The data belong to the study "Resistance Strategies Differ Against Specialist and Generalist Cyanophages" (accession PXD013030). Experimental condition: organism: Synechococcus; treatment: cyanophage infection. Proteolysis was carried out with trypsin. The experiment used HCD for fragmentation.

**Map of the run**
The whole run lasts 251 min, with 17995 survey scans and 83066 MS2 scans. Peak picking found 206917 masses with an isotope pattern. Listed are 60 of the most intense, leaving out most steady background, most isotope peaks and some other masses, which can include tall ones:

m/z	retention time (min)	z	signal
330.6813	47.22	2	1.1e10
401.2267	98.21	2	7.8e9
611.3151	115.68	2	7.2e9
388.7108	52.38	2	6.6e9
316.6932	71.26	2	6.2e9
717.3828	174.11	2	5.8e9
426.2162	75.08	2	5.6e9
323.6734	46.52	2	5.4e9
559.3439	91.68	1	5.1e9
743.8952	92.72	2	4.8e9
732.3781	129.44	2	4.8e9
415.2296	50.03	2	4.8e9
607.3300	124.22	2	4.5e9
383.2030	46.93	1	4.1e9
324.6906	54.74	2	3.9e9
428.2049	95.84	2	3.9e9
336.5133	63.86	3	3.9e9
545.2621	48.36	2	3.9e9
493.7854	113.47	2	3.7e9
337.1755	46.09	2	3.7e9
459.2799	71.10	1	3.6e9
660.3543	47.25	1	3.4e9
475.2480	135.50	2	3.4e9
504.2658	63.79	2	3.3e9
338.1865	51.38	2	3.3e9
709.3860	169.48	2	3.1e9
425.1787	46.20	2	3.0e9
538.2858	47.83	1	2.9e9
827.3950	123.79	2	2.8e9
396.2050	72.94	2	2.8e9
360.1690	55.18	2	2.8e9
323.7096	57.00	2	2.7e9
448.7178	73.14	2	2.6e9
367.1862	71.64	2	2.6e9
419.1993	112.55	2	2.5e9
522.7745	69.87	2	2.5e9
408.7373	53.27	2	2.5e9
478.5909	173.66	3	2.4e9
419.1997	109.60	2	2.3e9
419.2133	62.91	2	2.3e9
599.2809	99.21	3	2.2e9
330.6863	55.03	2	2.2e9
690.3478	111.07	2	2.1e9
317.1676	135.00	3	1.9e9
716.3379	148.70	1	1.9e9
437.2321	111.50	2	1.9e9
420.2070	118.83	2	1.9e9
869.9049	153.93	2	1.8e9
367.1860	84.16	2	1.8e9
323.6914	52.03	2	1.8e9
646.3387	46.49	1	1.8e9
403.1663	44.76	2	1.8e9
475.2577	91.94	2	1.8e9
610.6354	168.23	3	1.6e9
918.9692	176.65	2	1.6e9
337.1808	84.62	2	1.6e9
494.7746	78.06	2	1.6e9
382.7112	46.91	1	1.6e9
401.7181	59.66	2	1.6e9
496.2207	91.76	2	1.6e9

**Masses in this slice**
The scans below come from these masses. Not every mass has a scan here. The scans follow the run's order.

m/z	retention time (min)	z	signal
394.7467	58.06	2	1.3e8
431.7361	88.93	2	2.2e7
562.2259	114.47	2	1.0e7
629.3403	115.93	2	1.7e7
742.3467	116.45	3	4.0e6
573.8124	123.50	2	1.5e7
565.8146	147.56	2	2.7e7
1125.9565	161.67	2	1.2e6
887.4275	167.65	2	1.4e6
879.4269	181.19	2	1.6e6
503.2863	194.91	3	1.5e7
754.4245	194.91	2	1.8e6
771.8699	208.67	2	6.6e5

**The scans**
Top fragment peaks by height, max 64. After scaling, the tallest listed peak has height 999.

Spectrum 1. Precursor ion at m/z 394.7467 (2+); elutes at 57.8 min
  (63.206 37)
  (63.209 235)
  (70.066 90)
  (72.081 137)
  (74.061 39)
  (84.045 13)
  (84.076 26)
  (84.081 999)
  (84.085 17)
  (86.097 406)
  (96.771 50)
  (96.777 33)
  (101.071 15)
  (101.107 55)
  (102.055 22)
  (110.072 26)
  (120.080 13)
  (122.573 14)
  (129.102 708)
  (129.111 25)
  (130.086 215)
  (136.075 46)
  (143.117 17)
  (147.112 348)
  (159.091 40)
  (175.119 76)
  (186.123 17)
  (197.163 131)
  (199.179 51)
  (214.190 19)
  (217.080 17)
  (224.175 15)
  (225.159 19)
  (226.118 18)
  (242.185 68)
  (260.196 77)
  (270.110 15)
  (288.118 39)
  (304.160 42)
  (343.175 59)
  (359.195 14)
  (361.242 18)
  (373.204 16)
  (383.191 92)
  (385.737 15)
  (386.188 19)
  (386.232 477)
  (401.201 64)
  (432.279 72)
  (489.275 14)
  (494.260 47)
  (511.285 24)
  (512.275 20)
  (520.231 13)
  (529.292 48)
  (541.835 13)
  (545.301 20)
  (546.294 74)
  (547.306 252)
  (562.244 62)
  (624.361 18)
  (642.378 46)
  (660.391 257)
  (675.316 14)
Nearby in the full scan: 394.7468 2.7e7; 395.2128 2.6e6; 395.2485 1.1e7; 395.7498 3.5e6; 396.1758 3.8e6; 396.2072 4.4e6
Fragment ions: 147.112 (y1 +K) | 260.196 (y2 +I) | 361.242 (y3 +T) | 432.279 (y4 +A) | 547.306 (y5 +N[Deamidated]) | 660.391 (y6 +I) | 242.185 (b2 +KI) | 529.292 (b5 +N[Deamidated]AT) | 642.378 (b6 +I) | 129.102 (y1-H2O) | 130.086 (y1-NH3) | 224.175 (b2-H2O) | 225.159 (b2-NH3) | 511.285 (b5-H2O) | 101.107 (a1) | 214.190 (a2) | 385.737 (prec-H2O++) | 386.232 (prec-NH3++) | 288.118 (internal-N[Deamidated]AT) | 401.201 (internal-IN[Deamidated]AT) | 74.061 (Imm-T) | 84.081 (Imm-K-NH3) | 86.097 (Imm-L/I)
Leading candidate: KIN[Deamidated]ATIK
P(correct): 40%
Runners-up: KN[Deamidated]IATIK (prob. 35%)

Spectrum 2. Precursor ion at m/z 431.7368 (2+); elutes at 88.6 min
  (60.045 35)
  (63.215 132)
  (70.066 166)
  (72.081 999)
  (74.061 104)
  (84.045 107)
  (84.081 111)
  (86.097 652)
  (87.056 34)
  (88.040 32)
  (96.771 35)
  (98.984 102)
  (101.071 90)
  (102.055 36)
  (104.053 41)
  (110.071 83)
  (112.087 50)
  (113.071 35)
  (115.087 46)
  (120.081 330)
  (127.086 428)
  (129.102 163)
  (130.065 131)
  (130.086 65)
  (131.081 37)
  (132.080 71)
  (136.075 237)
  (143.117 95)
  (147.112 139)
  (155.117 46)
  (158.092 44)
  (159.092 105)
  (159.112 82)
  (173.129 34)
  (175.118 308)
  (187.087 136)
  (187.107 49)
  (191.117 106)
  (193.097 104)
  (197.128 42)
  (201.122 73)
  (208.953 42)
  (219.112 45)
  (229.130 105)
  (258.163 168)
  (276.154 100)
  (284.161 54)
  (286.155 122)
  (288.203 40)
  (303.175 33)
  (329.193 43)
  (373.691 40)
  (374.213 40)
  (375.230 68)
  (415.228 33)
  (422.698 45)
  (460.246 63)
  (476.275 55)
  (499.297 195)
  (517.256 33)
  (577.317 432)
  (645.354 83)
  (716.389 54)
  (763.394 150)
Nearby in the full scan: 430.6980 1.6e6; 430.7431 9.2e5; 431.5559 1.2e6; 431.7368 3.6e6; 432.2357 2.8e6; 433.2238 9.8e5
Fragment ions: 147.112 (y1 +K) | 276.154 (y2 +E) | 476.275 (y4 +TV) | 577.317 (y5 +T) | 763.394 (y6 +W) | 286.155 (b2 +VW) | 129.102 (y1-H2O) | 130.086 (y1-NH3) | 373.691 (y6-NH3++) | 258.163 (a2) | 72.081 (Imm-V) | 74.061 (Imm-T) | 84.045 (Imm-E-H2O) | 84.081 (Imm-K-NH3) | 102.055 (Imm-E) | 159.092 (Imm-W)
Leading candidate: VWTTVEK
P(correct): 99%

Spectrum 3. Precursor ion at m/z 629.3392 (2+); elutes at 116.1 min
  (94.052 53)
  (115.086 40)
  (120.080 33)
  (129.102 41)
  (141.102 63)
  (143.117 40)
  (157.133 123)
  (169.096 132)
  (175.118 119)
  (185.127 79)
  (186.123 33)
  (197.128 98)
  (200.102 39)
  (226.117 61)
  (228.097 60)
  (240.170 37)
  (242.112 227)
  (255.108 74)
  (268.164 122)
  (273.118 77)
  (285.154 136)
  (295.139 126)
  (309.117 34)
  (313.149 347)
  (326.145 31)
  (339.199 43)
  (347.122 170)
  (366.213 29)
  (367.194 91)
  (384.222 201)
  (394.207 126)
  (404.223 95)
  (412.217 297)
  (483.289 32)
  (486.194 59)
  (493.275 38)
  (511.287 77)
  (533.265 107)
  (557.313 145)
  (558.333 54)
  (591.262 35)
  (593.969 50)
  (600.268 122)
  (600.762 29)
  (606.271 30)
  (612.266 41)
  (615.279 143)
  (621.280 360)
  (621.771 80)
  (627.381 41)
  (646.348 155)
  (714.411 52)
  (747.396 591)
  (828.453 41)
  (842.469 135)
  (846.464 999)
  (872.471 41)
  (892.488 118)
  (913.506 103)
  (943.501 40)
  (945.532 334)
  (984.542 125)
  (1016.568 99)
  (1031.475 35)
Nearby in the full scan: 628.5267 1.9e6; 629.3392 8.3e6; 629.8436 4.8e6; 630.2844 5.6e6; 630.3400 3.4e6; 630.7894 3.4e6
Fragment ions: 175.118 (y1 +R) | 404.223 (y3 +TQ) | 533.265 (y4 +E) | 646.348 (y5 +I) | 747.396 (y6 +T) | 846.464 (y7 +V) | 945.532 (y8 +V) | 1016.568 (y9 +A) | 557.313 (y10++ +P) | 242.112 (b3 +SGP) | 313.149 (b4 +A) | 412.217 (b5 +V) | 511.287 (b6 +V) | 828.453 (y7-H2O) | 295.139 (b4-H2O) | 394.207 (b5-H2O) | 493.275 (b6-H2O) | 285.154 (a4) | 384.222 (a5) | 483.289 (a6) | 141.102 (internal-PA-CO) | 169.096 (internal-PA) | 226.117 (internal-GPA) | 268.164 (internal-PAV)
Leading candidate: SGPAVVTIETQR
P(correct): 90%

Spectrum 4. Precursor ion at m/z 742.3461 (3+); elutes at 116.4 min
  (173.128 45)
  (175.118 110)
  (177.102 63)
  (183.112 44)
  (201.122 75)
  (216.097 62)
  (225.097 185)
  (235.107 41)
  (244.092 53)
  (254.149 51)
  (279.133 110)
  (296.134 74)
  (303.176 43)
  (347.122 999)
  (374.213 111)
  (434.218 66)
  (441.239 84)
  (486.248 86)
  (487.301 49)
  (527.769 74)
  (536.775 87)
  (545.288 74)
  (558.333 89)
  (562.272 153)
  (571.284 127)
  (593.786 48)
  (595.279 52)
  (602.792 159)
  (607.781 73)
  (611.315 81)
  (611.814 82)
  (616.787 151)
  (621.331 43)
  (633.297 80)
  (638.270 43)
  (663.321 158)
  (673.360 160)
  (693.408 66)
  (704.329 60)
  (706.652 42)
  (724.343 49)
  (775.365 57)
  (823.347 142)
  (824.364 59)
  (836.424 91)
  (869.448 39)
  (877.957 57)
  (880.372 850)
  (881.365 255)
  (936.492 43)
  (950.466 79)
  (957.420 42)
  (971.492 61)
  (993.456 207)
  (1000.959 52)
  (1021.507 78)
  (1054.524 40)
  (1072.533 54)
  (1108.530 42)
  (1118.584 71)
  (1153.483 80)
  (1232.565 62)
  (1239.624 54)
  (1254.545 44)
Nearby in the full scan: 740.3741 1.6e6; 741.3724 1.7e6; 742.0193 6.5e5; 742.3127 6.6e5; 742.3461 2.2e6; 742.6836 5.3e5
Fragment ions: 175.118 (y1 +R) | 434.218 (y3 +C[Carbamidomethyl]V) | 562.272 (y4 +Q) | 663.321 (y5 +T) | 823.347 (y6 +C[Carbamidomethyl]) | 880.372 (y7 +G) | 993.456 (y8 +I) | 1153.483 (y9 +C[Carbamidomethyl]) | 1254.545 (y10 +T) | 1000.959 (y16++) | 225.097 (b2 +SH) | 296.134 (b3 +A) | 693.408 (b6 +VK[Carbamidomethyl]I) | 971.492 (b8 +YD) | 486.248 (b8++) | 1072.533 (b9 +T) | 536.775 (b9++) | 1232.565 (b10 +C[Carbamidomethyl]) | 616.787 (b10++) | 1054.524 (b9-H2O) | 527.769 (b9-H2O++) | 607.781 (b10-H2O++)
Leading candidate: SHAVK[Carbamidomethyl]IYDTC[Carbamidomethyl]IGC[Carbamidomethyl]TQC[Carbamidomethyl]VR
P(correct): 70%

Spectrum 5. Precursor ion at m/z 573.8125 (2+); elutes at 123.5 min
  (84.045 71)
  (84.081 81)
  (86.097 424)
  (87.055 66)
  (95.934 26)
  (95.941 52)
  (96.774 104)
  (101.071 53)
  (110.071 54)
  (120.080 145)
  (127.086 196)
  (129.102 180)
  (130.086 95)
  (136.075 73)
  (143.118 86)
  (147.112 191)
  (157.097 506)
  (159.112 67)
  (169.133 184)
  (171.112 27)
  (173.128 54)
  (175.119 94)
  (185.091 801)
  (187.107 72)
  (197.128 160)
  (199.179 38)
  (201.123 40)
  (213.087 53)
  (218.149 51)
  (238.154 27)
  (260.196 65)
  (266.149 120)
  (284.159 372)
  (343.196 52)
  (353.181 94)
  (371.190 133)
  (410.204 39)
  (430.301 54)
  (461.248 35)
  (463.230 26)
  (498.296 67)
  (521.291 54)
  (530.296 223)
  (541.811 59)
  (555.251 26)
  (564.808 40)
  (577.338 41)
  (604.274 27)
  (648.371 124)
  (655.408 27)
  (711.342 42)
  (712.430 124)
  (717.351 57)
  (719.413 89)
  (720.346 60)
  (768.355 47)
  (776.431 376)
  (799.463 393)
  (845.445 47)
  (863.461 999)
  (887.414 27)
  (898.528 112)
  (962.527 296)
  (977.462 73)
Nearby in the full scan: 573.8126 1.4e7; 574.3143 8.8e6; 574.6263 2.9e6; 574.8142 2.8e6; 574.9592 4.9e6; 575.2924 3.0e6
Fragment ions: 147.112 (y1 +K) | 260.196 (y2 +I) | 430.301 (y4 +GL) | 577.338 (y5 +M[Oxidation]) | 648.371 (y6 +A) | 719.413 (y7 +A) | 776.431 (y8 +G) | 863.461 (y9 +S) | 962.527 (y10 +V) | 530.296 (y11++ +P) | 185.091 (b2 +SP) | 284.159 (b3 +V) | 371.190 (b4 +S) | 129.102 (y1-H2O) | 130.086 (y1-NH3) | 655.408 (y7-CH4SO) | 712.430 (y8-CH4SO) | 799.463 (y9-CH4SO) | 845.445 (y9-H2O) | 898.528 (y10-CH4SO) | 498.296 (y11-CH4SO++) | 521.291 (y11-H2O++) | 266.149 (b3-H2O) | 353.181 (b4-H2O) | 410.204 (b5-H2O) | 157.097 (a2) | 343.196 (a4) | 541.811 (prec-CH4SO++) | 564.808 (prec-H2O++) | 143.118 (internal-GL-CO) | 159.112 (internal-VS-CO) | 169.133 (internal-PV-CO) | 171.112 (internal-GL) | 187.107 (internal-VS) | 197.128 (internal-PV) | 84.081 (Imm-K-NH3) | 86.097 (Imm-L/I)
Leading candidate: SPVSGAAM[Oxidation]GLIK
P(correct): 99%

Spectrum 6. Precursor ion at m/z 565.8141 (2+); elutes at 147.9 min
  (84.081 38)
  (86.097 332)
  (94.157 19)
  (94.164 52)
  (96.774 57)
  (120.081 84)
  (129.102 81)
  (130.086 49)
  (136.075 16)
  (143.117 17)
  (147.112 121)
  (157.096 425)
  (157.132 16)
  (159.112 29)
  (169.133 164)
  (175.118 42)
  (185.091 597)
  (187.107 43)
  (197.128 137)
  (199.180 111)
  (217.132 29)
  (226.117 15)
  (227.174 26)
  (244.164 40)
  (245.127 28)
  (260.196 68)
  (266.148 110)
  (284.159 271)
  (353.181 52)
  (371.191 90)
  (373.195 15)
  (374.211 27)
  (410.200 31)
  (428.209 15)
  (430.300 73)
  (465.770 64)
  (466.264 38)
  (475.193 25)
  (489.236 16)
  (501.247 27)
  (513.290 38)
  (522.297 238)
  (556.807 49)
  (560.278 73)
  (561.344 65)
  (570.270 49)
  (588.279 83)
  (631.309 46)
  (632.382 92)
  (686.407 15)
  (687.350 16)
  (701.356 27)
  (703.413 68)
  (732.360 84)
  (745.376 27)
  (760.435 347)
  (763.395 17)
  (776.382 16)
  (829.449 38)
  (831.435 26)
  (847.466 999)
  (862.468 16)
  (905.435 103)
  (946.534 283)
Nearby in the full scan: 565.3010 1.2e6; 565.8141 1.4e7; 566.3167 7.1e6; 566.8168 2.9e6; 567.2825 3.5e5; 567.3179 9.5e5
Against scan 5, the neutral mass is about 16.00 Da lighter. The peaks in common include scan 5's b2, b3, b4, y1, y2 and y4. Moved by the same mass: scan 5's y5 to 561.344, y6 to 632.382, y7 to 703.413, y8 to 760.435, y9 to 847.466.
Fragment ions: 147.112 (y1 +K) | 260.196 (y2 +I) | 430.300 (y4 +GL) | 561.344 (y5 +M) | 632.382 (y6 +A) | 703.413 (y7 +A) | 760.435 (y8 +G) | 847.466 (y9 +S) | 946.534 (y10 +V) | 522.297 (y11++ +P) | 185.091 (b2 +SP) | 284.159 (b3 +V) | 371.191 (b4 +S) | 428.209 (b5 +G) | 129.102 (y1-H2O) | 130.086 (y1-NH3) | 829.449 (y9-H2O) | 513.290 (y11-H2O++) | 266.148 (b3-H2O) | 353.181 (b4-H2O) | 410.200 (b5-H2O) | 157.096 (a2) | 556.807 (prec-H2O++) | 159.112 (internal-VS-CO) | 169.133 (internal-PV-CO) | 187.107 (internal-VS) | 197.128 (internal-PV) | 199.180 (internal-LI-CO) | 227.174 (internal-LI) | 84.081 (Imm-K-NH3) | 86.097 (Imm-L/I)
Leading candidate: SPVSGAAMGLIK
P(correct): 99%
Probable co-eluting peptide: M[Oxidation]KSVVTTVVTAADAAGR [z=3] - 175.118 (y1) | 374.211 (y4) | 489.236 (y5) | 560.278 (y6) | 631.309 (y7) | 732.360 (y8) | 763.395 (b7) | 862.468 (b8)

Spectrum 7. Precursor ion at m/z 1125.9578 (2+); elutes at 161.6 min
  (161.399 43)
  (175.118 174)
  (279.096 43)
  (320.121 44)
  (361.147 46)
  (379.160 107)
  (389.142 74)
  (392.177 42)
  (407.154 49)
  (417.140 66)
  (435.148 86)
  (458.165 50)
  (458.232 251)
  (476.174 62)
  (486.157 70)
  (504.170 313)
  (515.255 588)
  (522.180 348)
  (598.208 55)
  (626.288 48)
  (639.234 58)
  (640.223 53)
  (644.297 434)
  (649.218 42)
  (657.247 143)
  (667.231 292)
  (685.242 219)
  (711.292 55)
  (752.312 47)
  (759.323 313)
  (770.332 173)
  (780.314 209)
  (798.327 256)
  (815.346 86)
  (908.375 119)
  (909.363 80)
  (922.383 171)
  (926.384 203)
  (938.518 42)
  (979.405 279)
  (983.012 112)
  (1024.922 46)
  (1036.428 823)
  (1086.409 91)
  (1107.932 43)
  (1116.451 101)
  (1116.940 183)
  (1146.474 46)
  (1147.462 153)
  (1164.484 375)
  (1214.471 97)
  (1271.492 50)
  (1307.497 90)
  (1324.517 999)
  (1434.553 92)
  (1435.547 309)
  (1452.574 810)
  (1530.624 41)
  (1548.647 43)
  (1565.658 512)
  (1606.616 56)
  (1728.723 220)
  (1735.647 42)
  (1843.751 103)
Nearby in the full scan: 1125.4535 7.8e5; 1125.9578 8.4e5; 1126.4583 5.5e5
Fragment ions: 175.118 (y1 +R) | 458.232 (y4 +PGE) | 515.255 (y5 +G) | 644.297 (y6 +E) | 759.323 (y7 +D) | 922.383 (y8 +Y) | 979.405 (y9 +G) | 1036.428 (y10 +G) | 1164.484 (y11 +Q) | 1324.517 (y12 +C[Carbamidomethyl]) | 1452.574 (y13 +Q) | 1565.658 (y14 +L) | 1728.723 (y15 +Y) | 1843.751 (y16 +D) | 407.154 (b4) | 522.180 (b5 +D) | 685.242 (b6 +Y) | 798.327 (b7 +L) | 926.384 (b8 +Q) | 1086.409 (b9 +C[Carbamidomethyl]) | 1214.471 (b10 +Q) | 1271.492 (b11 +G) | 1606.616 (b14 +GYD) | 1735.647 (b15 +E) | 626.288 (y6-H2O) | 1146.474 (y11-H2O) | 1147.462 (y11-NH3) | 1307.497 (y12-NH3) | 1434.553 (y13-H2O) | 1435.547 (y13-NH3) | 389.142 (b4-H2O) | 504.170 (b5-H2O) | 667.231 (b6-H2O) | 780.314 (b7-H2O) | 908.375 (b8-H2O) | 909.363 (b8-NH3) | 379.160 (a4) | 657.247 (a6) | 770.332 (a7) | 1116.451 (prec-H2O++) | 1116.940 (prec-NH3++) | 279.096 (internal-DY) | 320.121 (internal-N[Deamidated]GF) | 392.177 (internal-DYL) | 435.148 (internal-N[Deamidated]GFD)
Leading candidate: SN[Deamidated]GFDYLQC[Carbamidomethyl]QGGYDEGPGER via the M+1 peak
P(correct): 90%

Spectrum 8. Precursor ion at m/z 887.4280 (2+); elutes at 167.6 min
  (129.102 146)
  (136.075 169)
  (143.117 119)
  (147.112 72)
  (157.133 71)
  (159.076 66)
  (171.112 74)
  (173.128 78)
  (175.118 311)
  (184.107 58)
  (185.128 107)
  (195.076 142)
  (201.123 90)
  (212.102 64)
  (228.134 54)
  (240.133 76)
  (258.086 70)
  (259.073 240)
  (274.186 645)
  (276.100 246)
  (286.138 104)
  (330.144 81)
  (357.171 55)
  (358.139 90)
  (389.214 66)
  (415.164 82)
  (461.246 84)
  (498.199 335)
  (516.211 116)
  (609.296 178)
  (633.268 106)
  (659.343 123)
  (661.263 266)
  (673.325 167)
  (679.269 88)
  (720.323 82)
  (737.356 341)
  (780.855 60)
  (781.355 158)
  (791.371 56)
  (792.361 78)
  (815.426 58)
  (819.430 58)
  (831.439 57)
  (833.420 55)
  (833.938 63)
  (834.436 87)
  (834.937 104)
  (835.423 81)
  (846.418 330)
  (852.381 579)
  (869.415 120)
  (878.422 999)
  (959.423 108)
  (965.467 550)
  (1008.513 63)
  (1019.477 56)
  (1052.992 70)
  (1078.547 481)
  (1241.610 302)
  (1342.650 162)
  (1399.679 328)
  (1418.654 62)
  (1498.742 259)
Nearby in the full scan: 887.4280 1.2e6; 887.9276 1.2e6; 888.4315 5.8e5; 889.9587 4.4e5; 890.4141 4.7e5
Fragment ions: 175.118 (y1 +R) | 274.186 (y2 +V) | 389.214 (y3 +D) | 609.296 (y5 +GY) | 737.356 (y6 +Q) | 852.381 (y7 +D) | 965.467 (y8 +I) | 1078.547 (y9 +L) | 1241.610 (y10 +Y) | 1342.650 (y11 +T) | 1399.679 (y12 +G) | 1498.742 (y13 +V) | 276.100 (b2 +QM[Oxidation]) | 720.323 (y6-NH3) | 212.102 (b2-CH4SO) | 259.073 (b2-NH3) | 358.139 (b3-NH3) | 415.164 (b4-NH3) | 516.211 (b5-NH3) | 679.269 (b6-NH3) | 791.371 (b7-H2O) | 792.361 (b7-NH3) | 1019.477 (b9-H2O) | 878.422 (prec-H2O++) | 159.076 (internal-GT) | 136.075 (Imm-Y)
Leading candidate: QM[Oxidation]VGTYLIDQGYDVR
P(correct): 99%

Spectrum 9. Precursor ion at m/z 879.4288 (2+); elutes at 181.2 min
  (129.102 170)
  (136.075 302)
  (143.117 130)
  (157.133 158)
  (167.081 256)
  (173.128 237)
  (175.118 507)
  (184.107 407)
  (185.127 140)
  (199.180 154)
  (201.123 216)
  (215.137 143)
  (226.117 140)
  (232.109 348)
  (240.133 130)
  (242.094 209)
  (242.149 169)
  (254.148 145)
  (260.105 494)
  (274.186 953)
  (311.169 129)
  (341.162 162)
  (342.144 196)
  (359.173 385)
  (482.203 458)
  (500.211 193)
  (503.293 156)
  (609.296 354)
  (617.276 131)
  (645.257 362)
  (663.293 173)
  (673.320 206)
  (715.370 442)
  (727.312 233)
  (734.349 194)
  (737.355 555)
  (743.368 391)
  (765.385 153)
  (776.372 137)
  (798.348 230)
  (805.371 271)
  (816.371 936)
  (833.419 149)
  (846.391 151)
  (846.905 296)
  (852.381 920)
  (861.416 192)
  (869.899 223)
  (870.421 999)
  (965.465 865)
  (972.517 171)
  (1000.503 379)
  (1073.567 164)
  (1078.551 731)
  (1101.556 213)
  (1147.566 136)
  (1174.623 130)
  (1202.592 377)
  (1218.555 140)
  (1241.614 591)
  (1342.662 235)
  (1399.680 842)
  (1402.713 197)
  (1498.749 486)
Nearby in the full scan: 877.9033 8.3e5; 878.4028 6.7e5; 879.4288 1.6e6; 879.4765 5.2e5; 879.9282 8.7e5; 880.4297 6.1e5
Against scan 8, this peptide measures about 16.00 Da lighter. Recurring here: that scan's y6, y7, y8, y9, y10, y11, y12 and y13. Shifted by that mass: scan 8's b2 to 260.105.
Fragment ions: 175.118 (y1 +R) | 274.186 (y2 +V) | 609.296 (y5 +GYD) | 737.355 (y6 +Q) | 852.381 (y7 +D) | 965.465 (y8 +I) | 1078.551 (y9 +L) | 1241.614 (y10 +Y) | 1342.662 (y11 +T) | 1399.680 (y12 +G) | 1498.749 (y13 +V) | 260.105 (b2 +QM) | 359.173 (b3 +V) | 242.094 (b2-H2O) | 341.162 (b3-H2O) | 342.144 (b3-NH3) | 500.211 (b5-NH3) | 232.109 (a2) | 870.421 (prec-H2O++) | 136.075 (Imm-Y)
Leading candidate: QMVGTYLIDQGYDVR
P(correct): 99%

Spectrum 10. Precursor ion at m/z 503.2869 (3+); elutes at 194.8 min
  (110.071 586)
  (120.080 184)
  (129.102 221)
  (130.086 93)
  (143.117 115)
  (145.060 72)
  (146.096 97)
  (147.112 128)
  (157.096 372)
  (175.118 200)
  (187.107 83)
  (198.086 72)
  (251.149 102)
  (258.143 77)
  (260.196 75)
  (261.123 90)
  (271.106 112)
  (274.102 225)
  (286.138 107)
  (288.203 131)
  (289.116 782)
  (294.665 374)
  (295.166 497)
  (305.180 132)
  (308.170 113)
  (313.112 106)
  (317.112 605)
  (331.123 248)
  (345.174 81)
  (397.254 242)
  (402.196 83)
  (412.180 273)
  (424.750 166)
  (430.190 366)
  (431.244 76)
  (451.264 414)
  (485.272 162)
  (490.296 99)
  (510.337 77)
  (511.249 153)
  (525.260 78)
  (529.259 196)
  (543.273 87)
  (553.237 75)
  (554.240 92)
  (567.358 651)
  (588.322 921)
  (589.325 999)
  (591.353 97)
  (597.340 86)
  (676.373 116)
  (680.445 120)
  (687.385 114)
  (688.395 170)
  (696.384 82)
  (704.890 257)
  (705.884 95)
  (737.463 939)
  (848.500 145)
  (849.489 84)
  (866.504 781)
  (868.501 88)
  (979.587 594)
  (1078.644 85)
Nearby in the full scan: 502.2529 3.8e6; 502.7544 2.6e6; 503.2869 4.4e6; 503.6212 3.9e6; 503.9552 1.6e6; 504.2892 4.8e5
Fragment ions: 147.112 (y1 +K) | 260.196 (y2 +L) | 397.254 (y3 +H) | 510.337 (y4 +L) | 567.358 (y5 +G) | 680.445 (y6 +L) | 737.463 (y7 +G) | 866.504 (y8 +E) | 979.587 (y9 +L) | 490.296 (y9++) | 1078.644 (y10 +V) | 597.340 (y11++ +D) | 676.373 (y13++ +SA) | 704.890 (y14++ +G) | 157.096 (b2 +VG) | 430.190 (b5 +SAD) | 529.259 (b6 +V) | 130.086 (y1-NH3) | 848.500 (y8-H2O) | 424.750 (y8-H2O++) | 412.180 (b5-H2O) | 511.249 (b6-H2O) | 129.102 (a2) | 402.196 (a5) | 145.060 (internal-GS) | 251.149 (internal-LH) | 274.102 (internal-SAD) | 286.138 (internal-ADV) | 308.170 (internal-GLH) | 331.123 (internal-GSAD) | 110.071 (Imm-H)
Leading candidate: VGSADVLEGLGLHLK
P(correct): 99%

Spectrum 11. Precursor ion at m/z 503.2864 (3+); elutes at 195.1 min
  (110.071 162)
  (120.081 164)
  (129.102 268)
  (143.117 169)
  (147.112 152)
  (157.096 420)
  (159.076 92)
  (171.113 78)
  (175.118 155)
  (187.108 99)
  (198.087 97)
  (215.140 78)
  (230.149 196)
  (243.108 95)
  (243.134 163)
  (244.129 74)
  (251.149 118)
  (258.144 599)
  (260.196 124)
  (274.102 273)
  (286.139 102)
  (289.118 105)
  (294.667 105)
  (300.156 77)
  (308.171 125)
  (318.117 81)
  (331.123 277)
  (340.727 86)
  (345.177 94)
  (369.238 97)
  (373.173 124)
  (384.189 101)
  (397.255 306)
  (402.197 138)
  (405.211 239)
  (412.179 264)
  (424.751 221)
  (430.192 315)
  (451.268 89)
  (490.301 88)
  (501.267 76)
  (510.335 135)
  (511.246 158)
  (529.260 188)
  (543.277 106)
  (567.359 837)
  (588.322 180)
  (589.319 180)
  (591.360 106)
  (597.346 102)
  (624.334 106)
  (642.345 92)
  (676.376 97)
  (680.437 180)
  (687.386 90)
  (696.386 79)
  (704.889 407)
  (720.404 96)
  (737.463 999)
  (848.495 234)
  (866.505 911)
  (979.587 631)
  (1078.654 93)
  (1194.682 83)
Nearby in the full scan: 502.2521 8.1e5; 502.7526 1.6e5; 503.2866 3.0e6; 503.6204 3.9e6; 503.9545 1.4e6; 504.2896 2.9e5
The same precursor as scan 10 and at about the same time. Recurring here: scan 10's y7, y8, y9, y9++, y10, y11++, y13++ and y14++.
Fragment ions: 147.112 (y1 +K) | 260.196 (y2 +L) | 397.255 (y3 +H) | 510.335 (y4 +L) | 567.359 (y5 +G) | 680.437 (y6 +L) | 340.727 (y6++) | 737.463 (y7 +G) | 369.238 (y7++) | 866.505 (y8 +E) | 979.587 (y9 +L) | 490.301 (y9++) | 1078.654 (y10 +V) | 597.346 (y11++ +D) | 676.376 (y13++ +SA) | 704.889 (y14++ +G) | 157.096 (b2 +VG) | 244.129 (b3 +S) | 430.192 (b5 +AD) | 529.260 (b6 +V) | 642.345 (b7 +L) | 848.495 (y8-H2O) | 424.751 (y8-H2O++) | 696.386 (y14-NH3++) | 412.179 (b5-H2O) | 511.246 (b6-H2O) | 624.334 (b7-H2O) | 129.102 (a2) | 402.197 (a5) | 501.267 (a6) | 143.117 (internal-GL-CO) | 159.076 (internal-SA) | 171.113 (internal-GL) | 215.140 (internal-LE-CO) | 243.134 (internal-LE) | 251.149 (internal-LH) | 274.102 (internal-SAD) | 286.139 (internal-ADV) | 300.156 (internal-LEG) | 308.171 (internal-GLH) | 331.123 (internal-GSAD) | 373.173 (internal-SADV) | 110.071 (Imm-H)
Leading candidate: VGSADVLEGLGLHLK
P(correct): 99%

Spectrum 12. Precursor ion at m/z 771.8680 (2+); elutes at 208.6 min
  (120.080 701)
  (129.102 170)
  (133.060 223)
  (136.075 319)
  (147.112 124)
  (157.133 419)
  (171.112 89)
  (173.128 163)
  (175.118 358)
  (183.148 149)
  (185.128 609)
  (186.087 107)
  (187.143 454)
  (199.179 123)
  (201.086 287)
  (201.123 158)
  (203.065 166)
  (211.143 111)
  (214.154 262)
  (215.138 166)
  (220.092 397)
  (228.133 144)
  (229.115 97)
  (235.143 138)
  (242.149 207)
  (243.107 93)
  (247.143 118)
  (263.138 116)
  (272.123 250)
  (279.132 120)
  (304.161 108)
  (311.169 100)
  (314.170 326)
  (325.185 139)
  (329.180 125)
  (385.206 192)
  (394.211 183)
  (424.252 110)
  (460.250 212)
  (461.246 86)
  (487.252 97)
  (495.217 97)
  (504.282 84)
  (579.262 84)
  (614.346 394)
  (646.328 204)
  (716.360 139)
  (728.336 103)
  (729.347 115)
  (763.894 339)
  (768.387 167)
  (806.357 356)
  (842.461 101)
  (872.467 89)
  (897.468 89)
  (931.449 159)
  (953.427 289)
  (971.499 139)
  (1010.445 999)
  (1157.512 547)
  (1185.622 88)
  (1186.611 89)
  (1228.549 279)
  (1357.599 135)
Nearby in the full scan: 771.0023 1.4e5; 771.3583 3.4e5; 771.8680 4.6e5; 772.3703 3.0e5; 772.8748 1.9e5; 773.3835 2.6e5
Fragment ions: 175.118 (y1 +R) | 304.161 (y2 +E) | 460.250 (y4 +GV) | 646.328 (y5 +W) | 806.357 (y6 +C[Carbamidomethyl]) | 953.427 (y7 +F) | 1010.445 (y8 +G) | 1157.512 (y9 +F) | 579.262 (y9++) | 1228.549 (y10 +A) | 1357.599 (y11 +E) | 185.128 (b2 +LA) | 314.170 (b3 +E) | 385.206 (b4 +A) | 157.133 (a2) | 201.086 (internal-AE) | 201.123 (internal-VE-CO) | 229.115 (internal-VE) | 272.123 (internal-AEA) | 120.080 (Imm-F)
Leading candidate: LAEAFGFC[Carbamidomethyl]WGVER via the M+1 peak
P(correct): 99%

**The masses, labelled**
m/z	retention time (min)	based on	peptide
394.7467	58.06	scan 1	KIN[Deamidated]ATIK (only a guess)
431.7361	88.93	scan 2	VWTTVEK
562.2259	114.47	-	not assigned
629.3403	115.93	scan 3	SGPAVVTIETQR
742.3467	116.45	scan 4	SHAVK[Carbamidomethyl]IYDTC[Carbamidomethyl]IGC[Carbamidomethyl]TQC[Carbamidomethyl]VR (uncertain)
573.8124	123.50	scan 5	SPVSGAAM[Oxidation]GLIK
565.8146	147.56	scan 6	SPVSGAAMGLIK
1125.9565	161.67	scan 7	SN[Deamidated]GFDYLQC[Carbamidomethyl]QGGYDEGPGER via the M+1 peak
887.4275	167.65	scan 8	QM[Oxidation]VGTYLIDQGYDVR
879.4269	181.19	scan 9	QMVGTYLIDQGYDVR
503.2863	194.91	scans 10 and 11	VGSADVLEGLGLHLK
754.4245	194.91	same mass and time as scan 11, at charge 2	VGSADVLEGLGLHLK
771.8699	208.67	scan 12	LAEAFGFC[Carbamidomethyl]WGVER via the M+1 peak